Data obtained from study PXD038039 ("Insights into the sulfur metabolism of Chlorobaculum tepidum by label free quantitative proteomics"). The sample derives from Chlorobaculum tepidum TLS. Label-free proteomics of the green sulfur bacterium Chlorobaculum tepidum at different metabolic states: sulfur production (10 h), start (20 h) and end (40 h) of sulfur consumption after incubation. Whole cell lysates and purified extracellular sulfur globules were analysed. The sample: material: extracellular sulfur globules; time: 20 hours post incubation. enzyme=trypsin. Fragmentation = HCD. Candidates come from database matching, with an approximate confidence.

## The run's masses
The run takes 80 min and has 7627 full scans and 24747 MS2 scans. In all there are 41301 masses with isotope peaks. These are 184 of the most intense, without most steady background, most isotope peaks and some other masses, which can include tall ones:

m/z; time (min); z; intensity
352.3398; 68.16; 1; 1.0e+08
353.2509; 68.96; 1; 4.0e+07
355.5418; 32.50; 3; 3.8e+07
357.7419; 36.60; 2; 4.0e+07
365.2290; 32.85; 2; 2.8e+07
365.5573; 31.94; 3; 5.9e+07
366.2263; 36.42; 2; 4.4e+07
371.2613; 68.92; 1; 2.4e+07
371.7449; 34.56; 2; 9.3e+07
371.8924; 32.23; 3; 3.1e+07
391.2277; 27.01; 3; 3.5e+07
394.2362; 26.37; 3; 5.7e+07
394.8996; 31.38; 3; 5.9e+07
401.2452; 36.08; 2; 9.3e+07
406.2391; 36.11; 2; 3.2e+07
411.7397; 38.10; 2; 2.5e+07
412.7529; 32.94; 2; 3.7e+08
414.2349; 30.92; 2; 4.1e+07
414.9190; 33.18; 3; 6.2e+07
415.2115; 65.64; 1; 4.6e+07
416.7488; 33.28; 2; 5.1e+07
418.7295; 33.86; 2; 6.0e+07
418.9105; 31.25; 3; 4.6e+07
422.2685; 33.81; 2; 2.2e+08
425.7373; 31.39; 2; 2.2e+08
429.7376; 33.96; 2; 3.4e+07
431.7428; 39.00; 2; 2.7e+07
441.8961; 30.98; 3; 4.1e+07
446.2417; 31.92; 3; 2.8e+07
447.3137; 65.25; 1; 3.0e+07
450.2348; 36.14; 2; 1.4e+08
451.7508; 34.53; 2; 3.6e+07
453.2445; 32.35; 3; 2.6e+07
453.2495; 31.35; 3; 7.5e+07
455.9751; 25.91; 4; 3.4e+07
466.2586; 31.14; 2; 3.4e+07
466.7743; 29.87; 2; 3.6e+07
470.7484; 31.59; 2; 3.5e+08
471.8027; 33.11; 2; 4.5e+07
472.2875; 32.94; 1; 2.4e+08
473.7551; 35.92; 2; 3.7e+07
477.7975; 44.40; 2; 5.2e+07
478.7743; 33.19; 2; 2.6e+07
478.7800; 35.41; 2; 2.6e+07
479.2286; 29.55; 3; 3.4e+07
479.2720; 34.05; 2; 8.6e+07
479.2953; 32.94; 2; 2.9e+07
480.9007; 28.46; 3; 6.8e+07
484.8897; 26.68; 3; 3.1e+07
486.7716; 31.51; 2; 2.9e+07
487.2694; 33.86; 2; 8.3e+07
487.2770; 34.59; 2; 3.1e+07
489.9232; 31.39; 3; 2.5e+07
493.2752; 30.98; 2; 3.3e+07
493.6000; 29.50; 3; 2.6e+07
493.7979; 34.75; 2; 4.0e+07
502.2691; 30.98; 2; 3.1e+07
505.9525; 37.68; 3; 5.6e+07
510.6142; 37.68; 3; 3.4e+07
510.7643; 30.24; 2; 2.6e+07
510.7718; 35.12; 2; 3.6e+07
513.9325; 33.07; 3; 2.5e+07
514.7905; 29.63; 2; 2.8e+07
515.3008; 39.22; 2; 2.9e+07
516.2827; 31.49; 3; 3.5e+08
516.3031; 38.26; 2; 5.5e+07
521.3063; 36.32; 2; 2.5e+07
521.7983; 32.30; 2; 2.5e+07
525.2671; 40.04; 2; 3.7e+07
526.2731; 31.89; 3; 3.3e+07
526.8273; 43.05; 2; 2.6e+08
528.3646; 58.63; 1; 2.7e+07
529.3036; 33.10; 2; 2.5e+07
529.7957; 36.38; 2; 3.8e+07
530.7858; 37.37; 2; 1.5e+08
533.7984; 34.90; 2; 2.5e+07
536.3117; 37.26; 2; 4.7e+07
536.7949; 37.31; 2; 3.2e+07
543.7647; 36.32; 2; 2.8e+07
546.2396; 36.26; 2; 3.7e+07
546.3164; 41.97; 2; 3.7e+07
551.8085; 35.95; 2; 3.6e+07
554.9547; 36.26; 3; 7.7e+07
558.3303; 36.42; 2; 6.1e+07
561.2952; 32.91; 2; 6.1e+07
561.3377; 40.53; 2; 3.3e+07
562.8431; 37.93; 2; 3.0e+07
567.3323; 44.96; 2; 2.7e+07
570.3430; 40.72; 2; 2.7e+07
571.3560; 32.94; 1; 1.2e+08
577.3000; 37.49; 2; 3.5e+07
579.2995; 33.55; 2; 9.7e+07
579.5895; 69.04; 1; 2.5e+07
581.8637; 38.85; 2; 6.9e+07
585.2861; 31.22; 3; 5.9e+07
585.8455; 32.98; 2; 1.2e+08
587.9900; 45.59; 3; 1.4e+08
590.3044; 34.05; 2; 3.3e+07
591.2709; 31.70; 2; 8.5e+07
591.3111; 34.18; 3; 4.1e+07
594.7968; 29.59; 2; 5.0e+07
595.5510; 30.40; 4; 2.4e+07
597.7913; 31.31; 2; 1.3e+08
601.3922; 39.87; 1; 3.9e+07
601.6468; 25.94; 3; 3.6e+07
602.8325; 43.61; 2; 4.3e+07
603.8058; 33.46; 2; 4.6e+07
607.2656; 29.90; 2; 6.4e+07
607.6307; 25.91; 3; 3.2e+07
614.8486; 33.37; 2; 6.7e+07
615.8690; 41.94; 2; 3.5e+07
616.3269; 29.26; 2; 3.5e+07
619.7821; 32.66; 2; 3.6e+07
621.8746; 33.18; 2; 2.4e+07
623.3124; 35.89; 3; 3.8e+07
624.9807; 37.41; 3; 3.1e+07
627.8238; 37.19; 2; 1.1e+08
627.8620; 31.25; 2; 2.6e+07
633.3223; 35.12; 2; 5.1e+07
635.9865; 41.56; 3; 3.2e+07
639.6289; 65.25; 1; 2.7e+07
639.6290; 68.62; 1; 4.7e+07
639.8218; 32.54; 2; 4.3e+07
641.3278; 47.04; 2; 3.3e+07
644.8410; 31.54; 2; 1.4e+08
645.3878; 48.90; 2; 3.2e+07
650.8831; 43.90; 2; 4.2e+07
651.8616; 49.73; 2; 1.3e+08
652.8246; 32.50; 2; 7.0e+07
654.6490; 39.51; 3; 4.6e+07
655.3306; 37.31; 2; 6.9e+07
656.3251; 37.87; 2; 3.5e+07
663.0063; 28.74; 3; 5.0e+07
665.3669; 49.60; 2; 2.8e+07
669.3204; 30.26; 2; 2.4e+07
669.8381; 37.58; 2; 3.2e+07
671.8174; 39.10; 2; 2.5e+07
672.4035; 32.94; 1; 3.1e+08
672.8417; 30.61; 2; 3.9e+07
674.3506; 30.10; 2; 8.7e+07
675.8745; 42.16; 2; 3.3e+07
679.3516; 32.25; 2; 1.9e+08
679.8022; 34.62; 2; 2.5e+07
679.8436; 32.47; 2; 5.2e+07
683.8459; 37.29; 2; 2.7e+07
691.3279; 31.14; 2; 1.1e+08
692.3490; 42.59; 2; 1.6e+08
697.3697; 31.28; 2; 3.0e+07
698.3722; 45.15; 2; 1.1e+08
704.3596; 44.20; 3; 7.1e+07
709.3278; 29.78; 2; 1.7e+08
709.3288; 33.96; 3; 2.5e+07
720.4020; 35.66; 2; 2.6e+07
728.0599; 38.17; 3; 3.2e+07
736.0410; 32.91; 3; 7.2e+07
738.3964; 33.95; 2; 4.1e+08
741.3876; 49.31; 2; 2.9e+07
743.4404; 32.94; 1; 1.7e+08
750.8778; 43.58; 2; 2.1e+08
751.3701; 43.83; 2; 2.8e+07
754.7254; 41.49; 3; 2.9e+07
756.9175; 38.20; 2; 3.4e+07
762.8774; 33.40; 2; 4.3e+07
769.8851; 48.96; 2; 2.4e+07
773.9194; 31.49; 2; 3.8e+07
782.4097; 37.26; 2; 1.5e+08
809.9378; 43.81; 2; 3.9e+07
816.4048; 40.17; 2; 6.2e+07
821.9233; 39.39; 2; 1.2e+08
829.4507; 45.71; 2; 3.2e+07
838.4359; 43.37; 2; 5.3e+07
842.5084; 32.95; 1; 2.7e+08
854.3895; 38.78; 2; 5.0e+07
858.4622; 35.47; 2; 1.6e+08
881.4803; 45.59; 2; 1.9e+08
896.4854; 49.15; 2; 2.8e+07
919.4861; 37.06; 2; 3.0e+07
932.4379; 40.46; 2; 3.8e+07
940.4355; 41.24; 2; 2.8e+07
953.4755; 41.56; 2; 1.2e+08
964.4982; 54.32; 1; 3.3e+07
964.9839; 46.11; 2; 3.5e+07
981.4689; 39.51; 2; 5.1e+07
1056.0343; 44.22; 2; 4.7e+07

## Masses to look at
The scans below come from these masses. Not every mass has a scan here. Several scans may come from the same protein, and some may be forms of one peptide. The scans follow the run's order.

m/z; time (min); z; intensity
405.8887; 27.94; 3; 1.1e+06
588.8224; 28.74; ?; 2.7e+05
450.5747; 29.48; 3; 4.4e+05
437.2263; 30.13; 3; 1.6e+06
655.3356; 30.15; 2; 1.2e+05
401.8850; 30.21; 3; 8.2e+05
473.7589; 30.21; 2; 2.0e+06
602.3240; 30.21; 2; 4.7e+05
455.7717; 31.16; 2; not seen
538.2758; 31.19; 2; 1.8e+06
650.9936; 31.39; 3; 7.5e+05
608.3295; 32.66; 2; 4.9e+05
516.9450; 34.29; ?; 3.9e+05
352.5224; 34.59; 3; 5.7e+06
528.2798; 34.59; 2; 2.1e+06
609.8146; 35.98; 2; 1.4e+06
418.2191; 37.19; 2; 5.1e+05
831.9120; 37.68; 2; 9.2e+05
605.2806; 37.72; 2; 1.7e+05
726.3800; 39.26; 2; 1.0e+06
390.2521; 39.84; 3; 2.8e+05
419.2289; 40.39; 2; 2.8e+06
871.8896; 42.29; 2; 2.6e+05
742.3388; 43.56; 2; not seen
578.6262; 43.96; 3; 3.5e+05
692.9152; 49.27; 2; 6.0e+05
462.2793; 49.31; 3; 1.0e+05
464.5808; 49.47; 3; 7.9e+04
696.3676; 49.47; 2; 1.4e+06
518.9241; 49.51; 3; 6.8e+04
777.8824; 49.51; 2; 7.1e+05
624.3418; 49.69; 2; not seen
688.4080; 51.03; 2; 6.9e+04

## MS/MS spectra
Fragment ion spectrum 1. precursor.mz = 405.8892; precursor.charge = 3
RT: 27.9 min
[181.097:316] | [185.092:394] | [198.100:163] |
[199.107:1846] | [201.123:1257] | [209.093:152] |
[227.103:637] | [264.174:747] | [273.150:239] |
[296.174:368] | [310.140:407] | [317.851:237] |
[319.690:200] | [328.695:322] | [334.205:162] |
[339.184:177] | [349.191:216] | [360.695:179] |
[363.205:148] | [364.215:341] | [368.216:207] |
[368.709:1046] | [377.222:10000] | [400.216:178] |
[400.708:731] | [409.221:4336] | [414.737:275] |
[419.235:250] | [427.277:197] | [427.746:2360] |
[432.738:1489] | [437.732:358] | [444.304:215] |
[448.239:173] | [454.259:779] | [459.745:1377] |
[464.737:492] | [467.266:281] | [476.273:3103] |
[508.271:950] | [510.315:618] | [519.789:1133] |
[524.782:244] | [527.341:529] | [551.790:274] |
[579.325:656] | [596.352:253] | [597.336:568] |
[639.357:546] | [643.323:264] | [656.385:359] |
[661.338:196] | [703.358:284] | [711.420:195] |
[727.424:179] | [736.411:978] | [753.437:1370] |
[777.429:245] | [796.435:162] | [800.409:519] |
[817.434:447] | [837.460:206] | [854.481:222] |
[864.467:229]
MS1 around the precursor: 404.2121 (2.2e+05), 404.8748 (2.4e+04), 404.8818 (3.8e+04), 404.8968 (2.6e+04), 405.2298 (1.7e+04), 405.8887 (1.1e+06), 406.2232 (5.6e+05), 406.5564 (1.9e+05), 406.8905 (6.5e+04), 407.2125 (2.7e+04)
Top candidate: LSPTPEM(ox)IRR [0.99]
Protein: P840 reaction center 17 kDa protein (pscD, Q8KEP5)
Identified fragments:
b2 201.123
y4-CH4SO++ 264.174
y4++ 296.174
y5-CH4SO++ 328.695
y8+++ 339.184
y5++ 360.695
y6-CH4SO++ 377.222
p-NH3+++ 400.216
y6-NH3++ 400.708
y6++ 409.221
y3-NH3 427.277
y7-CH4SO++ 427.746
y3 444.304
y7++ 459.745
y8-CH4SO++ 476.273
y8++ 508.271
y9-CH4SO++ 519.789
y4-CH4SO 527.341
y9++ 551.790
PEM(ox)IR internal 643.323
y5-CH4SO 656.385
y5-NH3 703.358
y6-CH4SO 753.437
y6-NH3 800.409
y6 817.434
y7-CH4SO 854.481

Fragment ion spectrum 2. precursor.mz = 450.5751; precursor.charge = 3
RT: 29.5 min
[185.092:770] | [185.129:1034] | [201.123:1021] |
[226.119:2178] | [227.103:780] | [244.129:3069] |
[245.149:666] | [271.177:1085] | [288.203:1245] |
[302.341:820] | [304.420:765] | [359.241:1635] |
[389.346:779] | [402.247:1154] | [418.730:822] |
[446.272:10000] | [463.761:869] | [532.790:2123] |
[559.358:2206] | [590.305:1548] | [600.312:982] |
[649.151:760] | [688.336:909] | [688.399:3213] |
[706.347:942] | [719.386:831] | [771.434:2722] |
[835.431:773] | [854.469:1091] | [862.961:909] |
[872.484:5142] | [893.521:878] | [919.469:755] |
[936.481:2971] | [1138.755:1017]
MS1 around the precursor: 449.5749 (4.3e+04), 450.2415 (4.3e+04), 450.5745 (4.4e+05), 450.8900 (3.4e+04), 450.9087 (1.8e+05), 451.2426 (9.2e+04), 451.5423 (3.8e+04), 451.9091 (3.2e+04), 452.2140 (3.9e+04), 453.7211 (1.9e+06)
Top candidate: AVDKTM(ox)EISAIR [0.99]
Protein: Molybdenum cofactor biosynthesis bifunctional protein (moaCB, P59014)
Identified fragments:
AI internal 185.129
IS internal 201.123
DK internal 244.129
y2-NH3 271.177
y2 288.203
y3 359.241
y4 446.272
y9++ 532.790
y5 559.358
y10++ 590.305
y6 688.399
y7-CH4SO 771.434
y7 835.431
y8-CH4SO 872.484
y8 936.481

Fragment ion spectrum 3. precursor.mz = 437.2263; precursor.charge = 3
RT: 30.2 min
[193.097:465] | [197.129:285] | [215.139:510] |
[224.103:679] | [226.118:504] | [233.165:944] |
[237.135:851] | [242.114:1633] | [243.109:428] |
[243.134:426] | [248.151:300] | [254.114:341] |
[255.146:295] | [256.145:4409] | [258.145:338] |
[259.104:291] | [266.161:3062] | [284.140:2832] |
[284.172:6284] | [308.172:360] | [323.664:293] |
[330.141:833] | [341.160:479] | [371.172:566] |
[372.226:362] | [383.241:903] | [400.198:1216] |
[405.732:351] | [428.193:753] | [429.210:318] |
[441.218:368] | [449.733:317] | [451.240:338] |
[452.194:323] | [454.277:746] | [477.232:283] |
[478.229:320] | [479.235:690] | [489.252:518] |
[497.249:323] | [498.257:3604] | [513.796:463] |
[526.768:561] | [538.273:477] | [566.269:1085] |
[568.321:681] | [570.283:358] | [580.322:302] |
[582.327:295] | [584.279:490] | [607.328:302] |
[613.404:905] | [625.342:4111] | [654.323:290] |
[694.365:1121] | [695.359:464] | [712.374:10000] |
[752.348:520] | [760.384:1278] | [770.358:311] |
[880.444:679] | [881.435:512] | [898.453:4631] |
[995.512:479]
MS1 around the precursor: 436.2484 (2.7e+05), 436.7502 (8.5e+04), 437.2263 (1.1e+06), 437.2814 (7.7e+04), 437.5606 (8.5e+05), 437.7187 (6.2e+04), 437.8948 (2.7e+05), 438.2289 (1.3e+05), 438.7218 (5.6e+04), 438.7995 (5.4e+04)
Top candidate: AVSGPWSGNAVHK [0.99]
Protein: P840 reaction center 17 kDa protein (pscD, Q8KEP5)
Identified fragments:
SGP-H2O internal 224.103
VH internal 237.135
SGP internal 242.114
GNA internal 243.109
PW-CO internal 256.145
b3 258.145
SGN internal 259.104
y2-H2O 266.161
PW internal 284.140
y2 284.172
AVH internal 308.172
SGNA internal 330.141
GPW internal 341.160
PWS internal 371.172
y3 383.241
SGPW internal 428.193
y8-NH3++ 441.218
y8++ 449.733
y4 454.277
y9-H2O++ 489.252
y9++ 498.257
y10++ 526.768
y5 568.321
y11++ 570.283
y6 625.342
y7-H2O 694.365
y7 712.374
y8-H2O 880.444
y8-NH3 881.435
y8 898.453
y9 995.512

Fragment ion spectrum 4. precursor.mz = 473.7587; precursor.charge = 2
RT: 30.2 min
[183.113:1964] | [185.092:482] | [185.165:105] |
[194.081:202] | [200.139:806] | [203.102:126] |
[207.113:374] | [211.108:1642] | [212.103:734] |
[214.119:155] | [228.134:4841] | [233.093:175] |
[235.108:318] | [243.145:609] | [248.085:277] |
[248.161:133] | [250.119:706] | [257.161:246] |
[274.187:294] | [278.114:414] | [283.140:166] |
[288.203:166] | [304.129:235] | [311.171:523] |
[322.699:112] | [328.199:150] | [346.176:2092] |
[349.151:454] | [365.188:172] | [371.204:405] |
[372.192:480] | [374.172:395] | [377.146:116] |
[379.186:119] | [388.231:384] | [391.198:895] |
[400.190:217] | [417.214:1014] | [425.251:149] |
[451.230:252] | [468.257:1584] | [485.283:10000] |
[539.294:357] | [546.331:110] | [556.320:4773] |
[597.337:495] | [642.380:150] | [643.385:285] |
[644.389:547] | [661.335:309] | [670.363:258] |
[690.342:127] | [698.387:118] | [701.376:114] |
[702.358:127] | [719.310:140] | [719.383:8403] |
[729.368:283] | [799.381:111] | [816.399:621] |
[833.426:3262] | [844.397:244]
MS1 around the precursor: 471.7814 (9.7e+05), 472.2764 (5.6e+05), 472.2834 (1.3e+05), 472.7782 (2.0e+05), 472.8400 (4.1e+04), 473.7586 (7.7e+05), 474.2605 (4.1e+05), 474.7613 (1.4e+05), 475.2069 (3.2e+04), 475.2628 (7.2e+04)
Top candidate: LNYAPNVR [0.99]
Protein: Hydrogenase, methyl-violgen-reducing type, delta subunit (mvhD, Q8KD10)
Identified fragments:
a2 200.139
YA-CO internal 207.113
b2-NH3 211.108
PN internal 212.103
NV internal 214.119
b2 228.134
YA internal 235.108
y4++ 243.145
NY-CO internal 250.119
y2-NH3 257.161
y2 274.187
NY internal 278.114
APN internal 283.140
PNV internal 311.171
NYA internal 349.151
y3-NH3 371.204
b3-NH3 374.172
y3 388.231
b3 391.198
y7++ 417.214
y4-NH3 468.257
y4 485.283
y5-NH3 539.294
y5 556.320
y6-NH3 702.358
y6 719.383
y7-NH3 816.399
y7 833.426

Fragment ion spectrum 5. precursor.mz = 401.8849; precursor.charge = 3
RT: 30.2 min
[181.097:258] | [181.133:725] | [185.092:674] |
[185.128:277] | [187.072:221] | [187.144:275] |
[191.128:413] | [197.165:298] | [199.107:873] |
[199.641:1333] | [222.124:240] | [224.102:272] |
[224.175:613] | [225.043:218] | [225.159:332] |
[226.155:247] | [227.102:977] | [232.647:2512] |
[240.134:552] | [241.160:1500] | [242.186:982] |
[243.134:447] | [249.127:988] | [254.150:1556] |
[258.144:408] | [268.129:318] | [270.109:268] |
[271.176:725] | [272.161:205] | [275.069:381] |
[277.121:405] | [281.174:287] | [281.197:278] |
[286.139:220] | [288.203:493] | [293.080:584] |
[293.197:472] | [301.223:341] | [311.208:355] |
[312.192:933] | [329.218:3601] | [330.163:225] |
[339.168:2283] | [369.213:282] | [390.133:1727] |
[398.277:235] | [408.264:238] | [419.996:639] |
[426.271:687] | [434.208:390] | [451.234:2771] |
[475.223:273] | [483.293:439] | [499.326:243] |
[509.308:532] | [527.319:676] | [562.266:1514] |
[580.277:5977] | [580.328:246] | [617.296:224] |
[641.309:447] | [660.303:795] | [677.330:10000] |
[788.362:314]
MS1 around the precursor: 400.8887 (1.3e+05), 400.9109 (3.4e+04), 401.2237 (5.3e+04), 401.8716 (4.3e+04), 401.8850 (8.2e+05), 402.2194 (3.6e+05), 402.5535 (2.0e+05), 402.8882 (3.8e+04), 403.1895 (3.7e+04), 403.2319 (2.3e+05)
Top candidate: KLSPTPEM(diox)IR [0.90]
Protein: P840 reaction center 17 kDa protein (pscD, Q8KEP5)
Identified fragments:
PT-H2O internal 181.097
SP internal 185.092
PT internal 199.107
b2-H2O 224.175
b2-NH3 225.159
PE internal 227.102
b2 242.186
M(diox)I-CO internal 249.127
SPT-H2O internal 268.129
y2-NH3 271.176
EM(diox)-H2O internal 275.069
M(diox)I internal 277.121
SPT internal 286.139
y2 288.203
EM(diox) internal 293.080
a3 301.223
b3-H2O 311.208
b3-NH3 312.192
b3 329.218
y5-H2O++ 330.163
y5++ 339.168
PEM(diox) internal 390.133
a4 398.277
b4-H2O 408.264
b4 426.271
y3-NH3 434.208
y3 451.234
a5 499.326
b5-H2O 509.308
b5 527.319
y4-H2O 562.266
y4 580.277
y5-NH3 660.303
y5 677.330

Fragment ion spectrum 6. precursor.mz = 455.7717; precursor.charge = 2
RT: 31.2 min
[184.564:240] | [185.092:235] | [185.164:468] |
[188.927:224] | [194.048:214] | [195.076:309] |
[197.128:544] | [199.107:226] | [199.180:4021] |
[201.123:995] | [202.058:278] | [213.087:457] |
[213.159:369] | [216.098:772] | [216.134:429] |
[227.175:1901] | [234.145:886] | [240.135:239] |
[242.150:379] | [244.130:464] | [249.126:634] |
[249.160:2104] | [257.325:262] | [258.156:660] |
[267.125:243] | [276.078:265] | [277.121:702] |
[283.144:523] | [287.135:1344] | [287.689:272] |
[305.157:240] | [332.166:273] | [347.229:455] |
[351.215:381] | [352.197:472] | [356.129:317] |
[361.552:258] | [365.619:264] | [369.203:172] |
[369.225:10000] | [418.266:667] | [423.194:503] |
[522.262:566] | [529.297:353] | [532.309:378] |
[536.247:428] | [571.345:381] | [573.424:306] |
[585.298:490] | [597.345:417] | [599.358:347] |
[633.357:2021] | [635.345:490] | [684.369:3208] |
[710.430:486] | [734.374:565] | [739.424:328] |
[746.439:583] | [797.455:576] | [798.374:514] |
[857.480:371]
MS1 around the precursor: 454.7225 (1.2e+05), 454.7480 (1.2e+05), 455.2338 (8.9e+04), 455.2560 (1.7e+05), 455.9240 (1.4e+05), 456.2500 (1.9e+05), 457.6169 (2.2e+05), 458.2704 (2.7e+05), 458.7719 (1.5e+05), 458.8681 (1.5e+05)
Top candidate: IIVTDPPR [0.95]
Protein: Uncharacterized RNA methyltransferase CT0009 (CT0009, Q8KGF9)
Identified fragments:
DP-CO internal 185.092
IV-CO internal 185.164
a2 199.180
VT internal 201.123
DP internal 213.087
IV internal 213.159
b2 227.175
y3-H2O 351.215
y3-NH3 352.197
y3 369.225
y5 585.298
y6 684.369
y7 797.455
Another precursor seems to contribute: YITNALSK (2+, m/z 455.26): y2 234.145, y3 347.229, y4 418.266, y5 532.309, y6 633.357, y7 746.439

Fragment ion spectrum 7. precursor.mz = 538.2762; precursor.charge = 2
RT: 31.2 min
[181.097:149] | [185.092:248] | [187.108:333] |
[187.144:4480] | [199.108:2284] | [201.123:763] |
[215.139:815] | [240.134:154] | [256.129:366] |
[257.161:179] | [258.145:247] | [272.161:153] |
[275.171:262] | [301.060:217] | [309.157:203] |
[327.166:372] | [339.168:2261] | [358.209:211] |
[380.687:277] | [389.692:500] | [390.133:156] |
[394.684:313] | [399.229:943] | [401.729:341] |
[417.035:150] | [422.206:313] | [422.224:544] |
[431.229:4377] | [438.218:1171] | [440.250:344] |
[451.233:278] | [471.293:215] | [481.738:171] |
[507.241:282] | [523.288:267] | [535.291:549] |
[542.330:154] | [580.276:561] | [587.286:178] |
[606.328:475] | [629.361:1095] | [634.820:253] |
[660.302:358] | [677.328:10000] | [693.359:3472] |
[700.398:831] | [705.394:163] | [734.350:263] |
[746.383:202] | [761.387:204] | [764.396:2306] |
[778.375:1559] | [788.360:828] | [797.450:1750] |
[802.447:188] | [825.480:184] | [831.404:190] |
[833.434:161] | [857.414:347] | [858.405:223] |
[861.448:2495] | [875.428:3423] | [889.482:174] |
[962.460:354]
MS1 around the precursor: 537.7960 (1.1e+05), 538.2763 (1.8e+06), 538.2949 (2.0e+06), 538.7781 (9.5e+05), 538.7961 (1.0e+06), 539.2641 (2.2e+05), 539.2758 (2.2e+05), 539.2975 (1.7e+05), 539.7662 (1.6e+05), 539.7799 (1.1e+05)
Against scan 5, the neutral mass is about 128.10 Da lighter. Recurring here: scan 5's y3, y4, y5 and y5++. Moved by the same mass: that scan's b3 to 201.123 (b2 here).
Top candidate: LSPTPEM(diox)IR [0.90]
Protein: P840 reaction center 17 kDa protein (pscD, Q8KEP5)
Identified fragments:
PT-H2O internal 181.097
SP internal 185.092
PT internal 199.108
b2 201.123
y5++ 339.168
y6-H2O++ 380.687
y6++ 389.692
PEM(diox) internal 390.133
y7++ 438.218
y3 451.233
y8++ 481.738
y4 580.276
y5-NH3 660.302
y5 677.328
y6 778.375
y7-H2O 857.414
y7-NH3 858.405
y7 875.428
y8 962.460

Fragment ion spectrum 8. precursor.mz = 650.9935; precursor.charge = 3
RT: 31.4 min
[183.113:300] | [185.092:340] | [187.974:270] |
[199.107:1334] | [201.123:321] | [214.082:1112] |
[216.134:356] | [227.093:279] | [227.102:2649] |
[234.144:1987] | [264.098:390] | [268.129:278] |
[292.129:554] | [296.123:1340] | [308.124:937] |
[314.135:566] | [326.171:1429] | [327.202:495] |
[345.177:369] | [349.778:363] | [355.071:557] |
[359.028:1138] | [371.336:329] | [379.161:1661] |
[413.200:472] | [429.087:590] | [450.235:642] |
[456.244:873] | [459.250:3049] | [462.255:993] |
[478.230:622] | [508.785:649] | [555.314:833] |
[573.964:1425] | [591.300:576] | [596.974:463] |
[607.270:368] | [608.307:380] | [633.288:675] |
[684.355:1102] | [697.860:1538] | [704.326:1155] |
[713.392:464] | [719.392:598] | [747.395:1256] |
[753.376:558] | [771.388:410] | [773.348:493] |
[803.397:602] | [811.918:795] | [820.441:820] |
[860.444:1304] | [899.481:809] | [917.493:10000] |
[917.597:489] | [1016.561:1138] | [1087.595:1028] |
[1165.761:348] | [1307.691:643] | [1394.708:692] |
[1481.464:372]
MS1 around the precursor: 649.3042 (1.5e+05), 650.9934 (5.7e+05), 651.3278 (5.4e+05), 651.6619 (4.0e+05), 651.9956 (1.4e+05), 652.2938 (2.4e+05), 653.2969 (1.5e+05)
Top candidate: GSSPEVSGYAVPTKEVESK [0.99]
Protein: Bacteriochlorophyll c-binding protein (csmA, P0A314)
Identified fragments:
SP internal 185.092
PT internal 199.107
b3-H2O 214.082
y2-H2O 216.134
PE internal 227.102
y2 234.144
GYA internal 292.129
SPE-H2O internal 296.123
SGY internal 308.124
SPE internal 314.135
PEV internal 326.171
PTK internal 327.202
y3-H2O 345.177
SGYA internal 379.161
SPEV internal 413.200
PTKE internal 456.244
y8++ 459.250
y4 462.255
y9++ 508.785
PTKEV internal 555.314
y16+++ 573.964
y5 591.300
PEVSGY internal 633.288
PTKEVE internal 684.355
y13++ 697.860
y6 719.392
y14++ 747.395
y15-NH3++ 803.397
y15++ 811.918
y7 820.441
y16++ 860.444
y8-H2O 899.481
y8 917.493
y9 1016.561
y10 1087.595
y12 1307.691
y13 1394.708

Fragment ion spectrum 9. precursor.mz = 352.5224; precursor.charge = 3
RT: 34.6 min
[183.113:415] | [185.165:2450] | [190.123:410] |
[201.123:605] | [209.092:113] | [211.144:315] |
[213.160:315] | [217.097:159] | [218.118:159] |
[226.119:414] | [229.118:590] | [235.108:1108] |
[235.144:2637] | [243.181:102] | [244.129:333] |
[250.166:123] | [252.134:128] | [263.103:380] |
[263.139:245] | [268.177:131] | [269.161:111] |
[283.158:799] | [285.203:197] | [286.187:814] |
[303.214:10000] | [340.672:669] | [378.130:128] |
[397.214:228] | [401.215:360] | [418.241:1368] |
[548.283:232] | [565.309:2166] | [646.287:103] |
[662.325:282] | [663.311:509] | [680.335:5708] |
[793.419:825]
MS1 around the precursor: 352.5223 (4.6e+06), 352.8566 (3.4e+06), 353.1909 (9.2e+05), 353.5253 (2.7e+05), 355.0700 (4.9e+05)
Top candidate: YVIDFDKR [0.99]
Protein: P840 reaction center 17 kDa protein (pscD, Q8KEP5)
Identified fragments:
VI-CO internal 185.165
ID-CO internal 201.123
VI internal 213.160
ID internal 229.118
DF-CO internal 235.108
a2 235.144
DK internal 244.129
DF internal 263.103
b2 263.139
y4++ 283.158
y2-H2O 285.203
y2-NH3 286.187
y2 303.214
y5++ 340.672
DFD internal 378.130
y6++ 397.214
y3-NH3 401.215
y3 418.241
y4-NH3 548.283
y4 565.309
y5-H2O 662.325
y5-NH3 663.311
y5 680.335
y6 793.419

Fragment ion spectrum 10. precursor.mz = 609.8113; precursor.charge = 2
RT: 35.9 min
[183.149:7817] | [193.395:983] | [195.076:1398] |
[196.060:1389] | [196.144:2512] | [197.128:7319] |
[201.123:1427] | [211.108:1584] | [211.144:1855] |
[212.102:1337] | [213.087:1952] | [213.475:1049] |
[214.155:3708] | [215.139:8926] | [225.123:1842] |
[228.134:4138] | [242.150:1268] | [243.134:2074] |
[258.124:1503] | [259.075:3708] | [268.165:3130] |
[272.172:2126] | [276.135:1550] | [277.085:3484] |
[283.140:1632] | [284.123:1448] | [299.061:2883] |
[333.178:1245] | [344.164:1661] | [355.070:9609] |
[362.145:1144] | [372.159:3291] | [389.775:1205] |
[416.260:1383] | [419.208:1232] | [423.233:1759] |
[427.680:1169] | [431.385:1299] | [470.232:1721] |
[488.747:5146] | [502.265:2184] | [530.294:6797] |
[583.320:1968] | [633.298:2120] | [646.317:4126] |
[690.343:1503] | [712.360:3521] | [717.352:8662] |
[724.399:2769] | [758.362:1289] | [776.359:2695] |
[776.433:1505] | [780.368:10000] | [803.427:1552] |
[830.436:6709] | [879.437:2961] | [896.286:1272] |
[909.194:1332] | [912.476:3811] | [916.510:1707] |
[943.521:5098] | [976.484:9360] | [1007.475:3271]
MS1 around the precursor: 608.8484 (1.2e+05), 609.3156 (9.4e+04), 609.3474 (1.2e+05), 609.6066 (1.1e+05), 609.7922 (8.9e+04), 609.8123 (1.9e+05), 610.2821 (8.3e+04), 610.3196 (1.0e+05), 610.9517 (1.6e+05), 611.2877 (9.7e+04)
Top candidate: EIPVFYHEGK [0.99]
Protein: P840 reaction center 17 kDa protein (pscD, Q8KEP5)
Identified fragments:
a2 215.139
b2-H2O 225.123
b2 243.134
y3 333.178
y4 470.232
y8++ 488.747
y5 633.298
y6 780.368
y7 879.437
y8 976.484
Another precursor seems to contribute: EM(ox)ILADDIAGR (2+, m/z 610.30): b2 277.085, y4 416.260, y6 646.317, y7 717.352, y8 830.436, y9 943.521

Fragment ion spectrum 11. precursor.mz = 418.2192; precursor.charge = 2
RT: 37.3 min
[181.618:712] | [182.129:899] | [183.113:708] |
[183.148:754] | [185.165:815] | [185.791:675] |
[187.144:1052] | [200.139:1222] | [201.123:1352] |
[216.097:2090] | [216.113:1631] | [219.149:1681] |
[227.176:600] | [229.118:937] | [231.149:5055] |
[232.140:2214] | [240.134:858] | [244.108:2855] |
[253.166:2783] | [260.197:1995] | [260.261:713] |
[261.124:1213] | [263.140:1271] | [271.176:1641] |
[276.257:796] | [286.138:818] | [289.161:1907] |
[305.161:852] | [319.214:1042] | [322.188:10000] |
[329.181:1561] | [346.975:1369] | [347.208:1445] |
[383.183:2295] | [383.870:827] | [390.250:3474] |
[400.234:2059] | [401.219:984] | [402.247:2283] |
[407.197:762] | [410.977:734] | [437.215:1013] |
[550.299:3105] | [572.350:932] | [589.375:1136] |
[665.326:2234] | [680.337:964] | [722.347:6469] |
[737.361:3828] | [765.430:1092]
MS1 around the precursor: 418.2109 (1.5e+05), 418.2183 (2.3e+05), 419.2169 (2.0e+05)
Top candidate: LGDLDFR [0.99]
Protein: Uncharacterized RNA methyltransferase CT0009 (CT0009, Q8KGF9)
Identified fragments:
b3 286.138
y2-NH3 305.161
y2 322.188
y3 437.215
y4 550.299
y5 665.326
y6 722.347

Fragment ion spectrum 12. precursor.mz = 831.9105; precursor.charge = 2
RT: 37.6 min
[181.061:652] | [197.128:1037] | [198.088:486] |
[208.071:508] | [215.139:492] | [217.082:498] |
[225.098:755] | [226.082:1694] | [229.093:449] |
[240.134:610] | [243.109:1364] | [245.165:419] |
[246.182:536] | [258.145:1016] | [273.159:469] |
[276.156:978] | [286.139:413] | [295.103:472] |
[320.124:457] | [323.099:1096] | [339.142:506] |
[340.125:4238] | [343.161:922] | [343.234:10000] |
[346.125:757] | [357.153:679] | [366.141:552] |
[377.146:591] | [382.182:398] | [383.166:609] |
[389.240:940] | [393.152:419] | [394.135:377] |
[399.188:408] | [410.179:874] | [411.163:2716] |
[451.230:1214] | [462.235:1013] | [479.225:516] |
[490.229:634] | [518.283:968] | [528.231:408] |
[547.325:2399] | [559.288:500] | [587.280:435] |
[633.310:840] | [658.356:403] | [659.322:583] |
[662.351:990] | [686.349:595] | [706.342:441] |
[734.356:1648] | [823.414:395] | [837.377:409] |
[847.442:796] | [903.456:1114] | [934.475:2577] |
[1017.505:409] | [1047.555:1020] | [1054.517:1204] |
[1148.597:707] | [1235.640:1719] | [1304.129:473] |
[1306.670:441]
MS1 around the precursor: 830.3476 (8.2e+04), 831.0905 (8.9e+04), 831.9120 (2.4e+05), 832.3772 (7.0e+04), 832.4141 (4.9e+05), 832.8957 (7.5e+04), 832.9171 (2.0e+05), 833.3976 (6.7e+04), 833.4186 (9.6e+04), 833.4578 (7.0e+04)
Top candidate: QNNASTISITDELEK [0.99]
Protein: SHOCT domain-containing protein (CT1579, Q8KC47)
Identified fragments:
TI-H2O internal 197.128
TI internal 215.139
TD internal 217.082
b2-H2O 225.098
b2-NH3 226.082
NN internal 229.093
b2 243.109
y2-H2O 258.145
y2 276.156
b3-H2O 339.142
b3-NH3 340.125
TDE internal 346.125
b3 357.153
y3 389.240
b4-H2O 410.179
b4-NH3 411.163
y4 518.283
y5 633.310
y6 734.356
y7 847.442
y8 934.475
y9 1047.555
y10 1148.597
y11 1235.640
y12 1306.670

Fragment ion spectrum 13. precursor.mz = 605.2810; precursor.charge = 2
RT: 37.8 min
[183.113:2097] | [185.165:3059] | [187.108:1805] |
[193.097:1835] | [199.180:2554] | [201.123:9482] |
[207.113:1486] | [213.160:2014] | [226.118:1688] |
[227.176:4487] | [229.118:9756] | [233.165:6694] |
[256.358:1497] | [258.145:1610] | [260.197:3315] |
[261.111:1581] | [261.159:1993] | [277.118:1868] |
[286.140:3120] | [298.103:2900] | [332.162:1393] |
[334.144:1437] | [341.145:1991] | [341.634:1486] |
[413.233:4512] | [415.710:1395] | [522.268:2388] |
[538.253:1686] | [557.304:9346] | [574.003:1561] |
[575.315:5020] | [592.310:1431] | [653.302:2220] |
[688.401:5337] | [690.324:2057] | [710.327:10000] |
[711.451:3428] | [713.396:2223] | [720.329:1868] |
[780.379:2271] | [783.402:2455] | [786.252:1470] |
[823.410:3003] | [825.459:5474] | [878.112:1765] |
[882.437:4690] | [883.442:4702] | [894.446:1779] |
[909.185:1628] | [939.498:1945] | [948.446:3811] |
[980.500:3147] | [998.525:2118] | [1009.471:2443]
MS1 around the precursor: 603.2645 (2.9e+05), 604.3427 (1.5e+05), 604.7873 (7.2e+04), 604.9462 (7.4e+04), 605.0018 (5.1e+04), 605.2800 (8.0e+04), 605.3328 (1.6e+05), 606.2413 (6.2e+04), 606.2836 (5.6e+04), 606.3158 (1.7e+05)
Top candidate: EADALGYEWR [0.90]
Protein: SoxXA-binding protein SoxK (CT1020, Q8KDM6)
Identified fragments:
b3-H2O 298.103
y4 653.302
y5 710.327
b7 720.329
y6 823.410
y7 894.446
y8 1009.471

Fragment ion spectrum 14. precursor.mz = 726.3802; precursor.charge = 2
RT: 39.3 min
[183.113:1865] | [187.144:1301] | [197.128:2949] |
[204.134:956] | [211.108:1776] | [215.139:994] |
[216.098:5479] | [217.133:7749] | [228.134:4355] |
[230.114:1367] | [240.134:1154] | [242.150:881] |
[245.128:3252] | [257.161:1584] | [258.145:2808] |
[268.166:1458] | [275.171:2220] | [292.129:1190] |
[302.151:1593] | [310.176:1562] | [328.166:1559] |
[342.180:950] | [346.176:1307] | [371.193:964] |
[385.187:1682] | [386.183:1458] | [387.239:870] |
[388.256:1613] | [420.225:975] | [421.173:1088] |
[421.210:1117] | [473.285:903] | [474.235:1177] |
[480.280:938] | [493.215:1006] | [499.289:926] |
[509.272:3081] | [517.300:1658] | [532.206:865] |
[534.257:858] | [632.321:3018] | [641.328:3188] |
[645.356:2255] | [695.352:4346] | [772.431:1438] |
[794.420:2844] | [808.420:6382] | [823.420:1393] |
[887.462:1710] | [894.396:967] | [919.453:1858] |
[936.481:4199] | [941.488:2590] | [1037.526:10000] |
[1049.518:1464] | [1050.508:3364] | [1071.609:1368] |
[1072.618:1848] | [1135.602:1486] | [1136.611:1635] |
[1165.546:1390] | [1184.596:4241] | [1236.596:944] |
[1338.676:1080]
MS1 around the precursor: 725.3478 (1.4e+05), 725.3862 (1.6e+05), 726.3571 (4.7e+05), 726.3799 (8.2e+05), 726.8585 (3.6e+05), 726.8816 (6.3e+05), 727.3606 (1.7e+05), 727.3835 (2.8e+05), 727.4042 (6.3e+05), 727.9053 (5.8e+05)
Top candidate: LGPFTQYQELQK [0.99]
Protein: Hydrogenase, methyl-violgen-reducing type, delta subunit (mvhD, Q8KD10)
Identified fragments:
y2-H2O 257.161
y2-NH3 258.145
b3 268.166
y2 275.171
GPF internal 302.151
PFT-H2O internal 328.166
PFT internal 346.176
QEL internal 371.193
y3 388.256
YQE internal 421.173
PFTQ internal 474.235
y4-H2O 499.289
y4 517.300
YQEL internal 534.257
y10-H2O++ 632.321
y10++ 641.328
y5 645.356
y6 808.420
y7-NH3 919.453
y7 936.481
y8 1037.526
y9 1184.596
y11 1338.676

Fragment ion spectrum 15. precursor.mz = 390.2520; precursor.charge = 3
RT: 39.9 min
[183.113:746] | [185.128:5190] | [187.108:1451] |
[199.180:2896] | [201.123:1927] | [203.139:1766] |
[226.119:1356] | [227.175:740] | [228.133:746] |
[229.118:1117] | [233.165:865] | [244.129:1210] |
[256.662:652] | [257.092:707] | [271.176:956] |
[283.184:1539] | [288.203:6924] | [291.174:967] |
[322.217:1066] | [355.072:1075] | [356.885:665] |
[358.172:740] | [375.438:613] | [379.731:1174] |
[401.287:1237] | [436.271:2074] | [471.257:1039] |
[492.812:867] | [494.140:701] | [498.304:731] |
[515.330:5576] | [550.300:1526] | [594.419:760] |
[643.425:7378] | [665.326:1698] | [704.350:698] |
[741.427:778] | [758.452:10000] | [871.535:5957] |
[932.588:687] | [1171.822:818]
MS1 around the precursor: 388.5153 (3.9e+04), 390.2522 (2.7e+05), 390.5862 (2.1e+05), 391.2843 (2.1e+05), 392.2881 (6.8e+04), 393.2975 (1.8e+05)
Top candidate: IAIIDKNILR [0.99]
Protein: Transcription antitermination protein NusB (nusB, Q8KBS4)
Identified fragments:
b2 185.128
II-CO internal 199.180
ID-CO internal 201.123
II internal 227.175
NI internal 228.133
ID internal 229.118
DK internal 244.129
y2-NH3 271.176
y2 288.203
y5++ 322.217
DKN internal 358.172
y6++ 379.731
y3 401.287
y7++ 436.271
IDKN internal 471.257
y8++ 492.812
y4-NH3 498.304
y4 515.330
y5 643.425
y6-NH3 741.427
y6 758.452
y7 871.535

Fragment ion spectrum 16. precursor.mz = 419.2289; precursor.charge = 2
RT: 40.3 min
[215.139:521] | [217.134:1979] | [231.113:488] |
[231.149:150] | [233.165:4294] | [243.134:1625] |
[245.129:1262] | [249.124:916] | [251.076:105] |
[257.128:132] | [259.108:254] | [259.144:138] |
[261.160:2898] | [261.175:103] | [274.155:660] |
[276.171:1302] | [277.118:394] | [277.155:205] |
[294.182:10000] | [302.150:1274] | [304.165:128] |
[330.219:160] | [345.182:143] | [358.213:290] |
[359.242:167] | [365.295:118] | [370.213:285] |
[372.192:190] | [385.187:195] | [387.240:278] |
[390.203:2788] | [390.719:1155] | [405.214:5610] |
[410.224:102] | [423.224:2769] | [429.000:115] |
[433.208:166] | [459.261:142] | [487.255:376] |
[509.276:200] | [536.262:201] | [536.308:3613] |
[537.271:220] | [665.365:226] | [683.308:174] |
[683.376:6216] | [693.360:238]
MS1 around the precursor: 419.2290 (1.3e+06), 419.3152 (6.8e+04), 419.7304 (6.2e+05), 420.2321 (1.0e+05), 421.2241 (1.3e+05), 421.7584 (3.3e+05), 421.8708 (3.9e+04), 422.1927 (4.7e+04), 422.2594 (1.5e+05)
Top candidate: GPFIEFK [0.99]
Protein: Small ribosomal subunit protein uS19 (rpsS, Q8KAH6)
Identified fragments:
IE-CO internal 215.139
PF-CO internal 217.134
FI-CO internal 233.165
IE internal 243.134
PF internal 245.129
EF-CO internal 249.124
EF-H2O internal 259.108
FI internal 261.160
a3 274.155
y2-H2O 276.171
EF internal 277.118
y2-NH3 277.155
y2 294.182
b3 302.150
PFI internal 358.213
FIE-H2O internal 372.192
FIE internal 390.203
y6++ 390.719
y3-H2O 405.214
p-H2O++ 410.224
y3 423.224
PFIE internal 487.255
y4 536.308
FIEF internal 537.271
y5-H2O 665.365
y5 683.376

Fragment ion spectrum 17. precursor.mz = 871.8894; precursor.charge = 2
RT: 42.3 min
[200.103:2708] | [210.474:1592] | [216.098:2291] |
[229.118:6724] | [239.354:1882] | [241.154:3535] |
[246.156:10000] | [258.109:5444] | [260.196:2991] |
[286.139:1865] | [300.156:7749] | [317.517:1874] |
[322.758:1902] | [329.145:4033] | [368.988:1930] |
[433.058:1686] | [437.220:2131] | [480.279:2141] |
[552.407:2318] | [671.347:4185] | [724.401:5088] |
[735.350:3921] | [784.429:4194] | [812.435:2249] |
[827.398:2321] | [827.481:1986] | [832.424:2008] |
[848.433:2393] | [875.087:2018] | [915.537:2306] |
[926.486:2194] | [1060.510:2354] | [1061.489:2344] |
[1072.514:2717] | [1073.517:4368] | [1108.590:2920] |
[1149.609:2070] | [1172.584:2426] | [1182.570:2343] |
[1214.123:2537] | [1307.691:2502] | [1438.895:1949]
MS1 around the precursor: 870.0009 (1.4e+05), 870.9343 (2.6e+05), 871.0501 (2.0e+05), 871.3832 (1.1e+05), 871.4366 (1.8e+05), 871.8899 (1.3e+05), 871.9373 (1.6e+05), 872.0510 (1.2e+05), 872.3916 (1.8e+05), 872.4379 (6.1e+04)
Top candidate: GDIFDAEM(ox)LAEVM(ox)NR [0.40]
Protein: UDP-glucose 4-epimerase (galE, Q8KGE4), if the peptide is right
Identified fragments:
b3 286.139
y6-CH4SO 671.347
y6 735.350
y7-CH4SO 784.429
y7 848.433
y9-CH4SO 1060.510
Another precursor seems to contribute: IDAAAQVM(ox)NSPFGYLK (2+, m/z 870.94): b2 229.118, y2 260.196, b3 300.156, y4 480.279, y6 724.401, y9 1072.514

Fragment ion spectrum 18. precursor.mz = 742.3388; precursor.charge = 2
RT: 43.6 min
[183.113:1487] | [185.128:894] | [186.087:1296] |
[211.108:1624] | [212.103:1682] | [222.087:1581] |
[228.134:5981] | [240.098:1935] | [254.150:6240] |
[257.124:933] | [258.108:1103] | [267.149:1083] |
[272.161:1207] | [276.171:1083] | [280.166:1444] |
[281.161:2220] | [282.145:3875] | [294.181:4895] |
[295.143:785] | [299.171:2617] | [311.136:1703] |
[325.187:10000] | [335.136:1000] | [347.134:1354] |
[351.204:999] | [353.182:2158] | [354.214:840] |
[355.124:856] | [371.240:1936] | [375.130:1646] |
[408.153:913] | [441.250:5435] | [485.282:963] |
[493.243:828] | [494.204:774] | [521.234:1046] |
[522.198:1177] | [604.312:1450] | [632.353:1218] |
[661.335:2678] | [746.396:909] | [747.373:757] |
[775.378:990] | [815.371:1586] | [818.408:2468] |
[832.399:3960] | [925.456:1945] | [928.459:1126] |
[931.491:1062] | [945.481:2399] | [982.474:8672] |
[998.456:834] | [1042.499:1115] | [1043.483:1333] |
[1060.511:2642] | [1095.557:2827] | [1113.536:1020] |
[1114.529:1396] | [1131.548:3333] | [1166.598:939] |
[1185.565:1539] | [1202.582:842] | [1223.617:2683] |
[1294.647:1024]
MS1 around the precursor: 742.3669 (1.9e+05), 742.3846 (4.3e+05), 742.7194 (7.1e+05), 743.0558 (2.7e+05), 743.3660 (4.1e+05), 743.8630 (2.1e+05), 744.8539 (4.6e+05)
Top candidate: EENLFDDAEFVR [0.60]
Protein: UDP-glucose 4-epimerase (galE, Q8KGE4), if the peptide is right
Identified fragments:
b3-H2O 355.124
y5-NH3 604.312
y8 998.456

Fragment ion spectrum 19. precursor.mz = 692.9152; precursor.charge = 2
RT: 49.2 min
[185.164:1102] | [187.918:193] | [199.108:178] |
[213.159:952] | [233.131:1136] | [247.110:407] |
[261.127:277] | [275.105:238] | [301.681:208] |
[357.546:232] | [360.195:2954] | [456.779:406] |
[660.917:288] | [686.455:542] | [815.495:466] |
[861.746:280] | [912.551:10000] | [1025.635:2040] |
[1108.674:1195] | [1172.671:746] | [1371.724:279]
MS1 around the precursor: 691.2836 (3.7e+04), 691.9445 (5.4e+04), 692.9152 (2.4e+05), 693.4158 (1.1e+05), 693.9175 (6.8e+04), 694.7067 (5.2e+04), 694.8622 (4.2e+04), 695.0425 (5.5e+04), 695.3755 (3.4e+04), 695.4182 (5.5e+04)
Top candidate: IVM(ox)LPETIALLR [0.90]
Protein: Molybdenum cofactor biosynthesis bifunctional protein (moaCB, P59014)
Identified fragments:
a2 185.164
b2 213.159
M(ox)L-CO internal 233.131
VM(ox) internal 247.110
M(ox)L internal 261.127
b3 360.195
y8++ 456.779
p-CH4SO++ 660.917
y6 686.455
y7 815.495
y8 912.551
y9 1025.635
y10-CH4SO 1108.674
y10 1172.671

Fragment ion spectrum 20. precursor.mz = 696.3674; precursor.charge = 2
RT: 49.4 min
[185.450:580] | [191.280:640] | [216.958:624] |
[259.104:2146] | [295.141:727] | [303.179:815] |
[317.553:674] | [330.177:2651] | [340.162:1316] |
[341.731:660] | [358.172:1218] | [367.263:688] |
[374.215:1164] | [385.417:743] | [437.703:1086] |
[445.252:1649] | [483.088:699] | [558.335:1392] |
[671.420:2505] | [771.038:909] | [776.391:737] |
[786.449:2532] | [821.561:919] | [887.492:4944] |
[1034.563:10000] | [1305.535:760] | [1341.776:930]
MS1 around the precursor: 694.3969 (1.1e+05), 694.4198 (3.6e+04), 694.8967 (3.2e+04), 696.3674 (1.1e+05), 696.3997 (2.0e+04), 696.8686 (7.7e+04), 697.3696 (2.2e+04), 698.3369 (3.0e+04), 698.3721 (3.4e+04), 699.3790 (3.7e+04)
Top candidate: SGGGVFTDILAAAGR [0.99]
Protein: Bacteriochlorophyll c-binding protein (csmA, P0A314)
Identified fragments:
b4 259.104
y3 303.179
a5 330.177
b5-H2O 340.162
b5 358.172
y4 374.215
y5 445.252
y6 558.335
y7 671.420
y8 786.449
y9 887.492
y10 1034.563

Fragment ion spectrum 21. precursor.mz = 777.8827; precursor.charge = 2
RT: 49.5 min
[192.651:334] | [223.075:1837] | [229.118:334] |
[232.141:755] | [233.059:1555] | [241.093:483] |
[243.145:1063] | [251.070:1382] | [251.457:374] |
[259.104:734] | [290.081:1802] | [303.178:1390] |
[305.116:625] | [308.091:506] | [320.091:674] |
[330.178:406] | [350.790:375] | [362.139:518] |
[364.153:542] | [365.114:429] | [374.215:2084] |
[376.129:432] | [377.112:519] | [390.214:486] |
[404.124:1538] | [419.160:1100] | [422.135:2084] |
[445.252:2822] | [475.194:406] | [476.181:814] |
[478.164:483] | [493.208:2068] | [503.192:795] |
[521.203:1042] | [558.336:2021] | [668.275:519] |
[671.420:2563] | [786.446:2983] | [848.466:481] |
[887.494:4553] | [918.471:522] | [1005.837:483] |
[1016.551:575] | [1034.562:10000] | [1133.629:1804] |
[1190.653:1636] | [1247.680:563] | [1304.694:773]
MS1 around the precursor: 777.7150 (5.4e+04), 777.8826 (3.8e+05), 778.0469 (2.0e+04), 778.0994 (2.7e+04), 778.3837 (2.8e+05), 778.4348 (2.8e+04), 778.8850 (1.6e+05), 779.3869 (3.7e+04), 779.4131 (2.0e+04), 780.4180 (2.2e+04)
Against scan 20, this peptide measures about 163.03 Da heavier. Shared peaks include that scan's y3, y4, y5, y6, y7, y8, y9 and y10. Shifted by that mass: scan 20's b4 to 422.135 (b5 here), b5 to 521.203 (b6 here).
Top candidate: M(diox)SGGGVFTDILAAAGR [0.90]
Protein: Bacteriochlorophyll c-binding protein (csmA, P0A314)
Identified fragments:
a2 223.075
DI internal 229.118
y2 232.141
b2-H2O 233.059
b2 251.070
SGGG internal 259.104
b3-H2O 290.081
y3 303.178
b3 308.091
FTD internal 364.153
b4 365.114
y4 374.215
b5-H2O 404.124
b5 422.135
y5 445.252
a6 493.208
b6-H2O 503.192
b6 521.203
y6 558.336
b7 668.275
y7 671.420
y8 786.446
y9 887.494
y10-H2O 1016.551
y10 1034.562
y11 1133.629
y12 1190.653
y13 1247.680
y14 1304.694

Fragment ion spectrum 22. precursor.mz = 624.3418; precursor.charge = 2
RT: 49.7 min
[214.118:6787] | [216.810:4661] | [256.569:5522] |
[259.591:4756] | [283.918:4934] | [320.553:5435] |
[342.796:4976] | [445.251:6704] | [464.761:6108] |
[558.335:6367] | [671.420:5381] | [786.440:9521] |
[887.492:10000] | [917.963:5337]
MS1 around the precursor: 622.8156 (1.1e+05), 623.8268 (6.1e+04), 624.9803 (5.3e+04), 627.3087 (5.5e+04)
Compared with scan 20, this peptide measures about 144.05 Da lighter. Shared peaks include scan 20's y5, y6, y7, y8 and y9. Moved by the same mass: scan 20's b5 to 214.118 (b3 here).
Top candidate: GGVFTDILAAAGR [0.99]
Protein: Bacteriochlorophyll c-binding protein (csmA, P0A314)
Identified fragments:
b3 214.118
y5 445.251
y6 558.335
y7 671.420
y8 786.440
y9 887.492

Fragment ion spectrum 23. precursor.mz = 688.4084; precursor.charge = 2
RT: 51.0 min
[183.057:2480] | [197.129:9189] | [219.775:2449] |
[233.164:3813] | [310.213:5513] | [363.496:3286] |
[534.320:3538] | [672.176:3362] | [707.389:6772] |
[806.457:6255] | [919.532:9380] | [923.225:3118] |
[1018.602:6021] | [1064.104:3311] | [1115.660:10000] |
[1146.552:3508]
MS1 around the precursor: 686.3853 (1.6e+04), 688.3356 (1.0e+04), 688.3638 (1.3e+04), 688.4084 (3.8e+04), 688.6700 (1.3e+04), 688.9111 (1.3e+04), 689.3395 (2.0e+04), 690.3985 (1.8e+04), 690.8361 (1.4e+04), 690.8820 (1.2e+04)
Top candidate: FIPVLVQLYGAR [0.90]
Protein: Glycosyl transferase (CT0362, Q8KFG4)
Identified fragments:
PV internal 197.129
a2 233.164
IPV internal 310.213
y6 707.389
y7 806.457
y8 919.532
y9 1018.602
y10 1115.660

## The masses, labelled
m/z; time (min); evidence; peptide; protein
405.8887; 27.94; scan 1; LSPTPEM(ox)IRR; pscD
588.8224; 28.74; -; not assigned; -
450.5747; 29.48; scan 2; AVDKTM(ox)EISAIR; moaCB
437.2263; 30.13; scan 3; AVSGPWSGNAVHK; pscD
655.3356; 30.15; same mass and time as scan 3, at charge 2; AVSGPWSGNAVHK; pscD
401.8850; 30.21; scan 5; KLSPTPEM(diox)IR; pscD
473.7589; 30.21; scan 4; LNYAPNVR; mvhD
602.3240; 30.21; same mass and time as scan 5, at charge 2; KLSPTPEM(diox)IR; pscD
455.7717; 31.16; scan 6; IIVTDPPR; CT0009
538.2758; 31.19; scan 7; LSPTPEM(diox)IR; pscD
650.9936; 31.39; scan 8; GSSPEVSGYAVPTKEVESK; csmA
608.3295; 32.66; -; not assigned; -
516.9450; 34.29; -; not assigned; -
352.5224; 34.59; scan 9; YVIDFDKR; pscD
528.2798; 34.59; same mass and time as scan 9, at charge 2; YVIDFDKR; pscD
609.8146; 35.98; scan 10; EIPVFYHEGK; pscD
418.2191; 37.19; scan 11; LGDLDFR; CT0009
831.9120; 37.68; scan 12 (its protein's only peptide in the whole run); QNNASTISITDELEK; SHOCT domain-containing protein (Q8KC47) (rests on one peptide)
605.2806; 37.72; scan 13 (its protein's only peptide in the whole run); EADALGYEWR; SoxXA-binding protein SoxK (Q8KDM6) (rests on one peptide)
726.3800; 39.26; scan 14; LGPFTQYQELQK; mvhD
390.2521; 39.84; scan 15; IAIIDKNILR; nusB
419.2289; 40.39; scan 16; GPFIEFK; rpsS
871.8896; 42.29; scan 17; GDIFDAEM(ox)LAEVM(ox)NR (only a guess); galE, if the peptide is right
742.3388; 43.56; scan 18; EENLFDDAEFVR (uncertain); galE, if the peptide is right
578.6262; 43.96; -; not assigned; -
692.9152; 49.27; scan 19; IVM(ox)LPETIALLR; moaCB
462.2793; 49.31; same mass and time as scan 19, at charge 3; IVM(ox)LPETIALLR; moaCB
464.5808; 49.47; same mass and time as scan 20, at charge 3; SGGGVFTDILAAAGR; csmA
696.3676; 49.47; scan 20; SGGGVFTDILAAAGR; csmA
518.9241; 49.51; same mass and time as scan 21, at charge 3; M(diox)SGGGVFTDILAAAGR; csmA
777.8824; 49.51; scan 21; M(diox)SGGGVFTDILAAAGR; csmA
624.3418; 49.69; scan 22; GGVFTDILAAAGR; csmA
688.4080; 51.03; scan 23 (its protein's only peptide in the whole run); FIPVLVQLYGAR; Glycosyl transferase (Q8KFG4) (rests on one peptide)

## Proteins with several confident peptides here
- Scans 1, 3, 5, 7, 9 and 10: 6 peptides of P840 reaction center 17 kDa protein (pscD, Q8KEP5). These scans cover residues 18-30, 59-69, 101-108 and 116-125 of its 143 residues.
- Scans 2 and 19: 2 peptides of Molybdenum cofactor biosynthesis bifunctional protein (moaCB, P59014). These scans cover residues 33-44 and 129-140 of its 312 residues.
- Scans 4 and 14: 2 peptides of Hydrogenase, methyl-violgen-reducing type, delta subunit (mvhD, Q8KD10). These scans cover residues 30-37 and 130-141 of its 149 residues.
- Scans 6 and 11: 2 peptides of Uncharacterized RNA methyltransferase CT0009 (CT0009, Q8KGF9). These scans cover residues 298-304 and 408-415 of its 483 residues.
- Scans 8, 20, 21 and 22: 4 peptides of Bacteriochlorophyll c-binding protein (csmA, P0A314). These scans cover residues 1-16 and 58-76 of its 79 residues.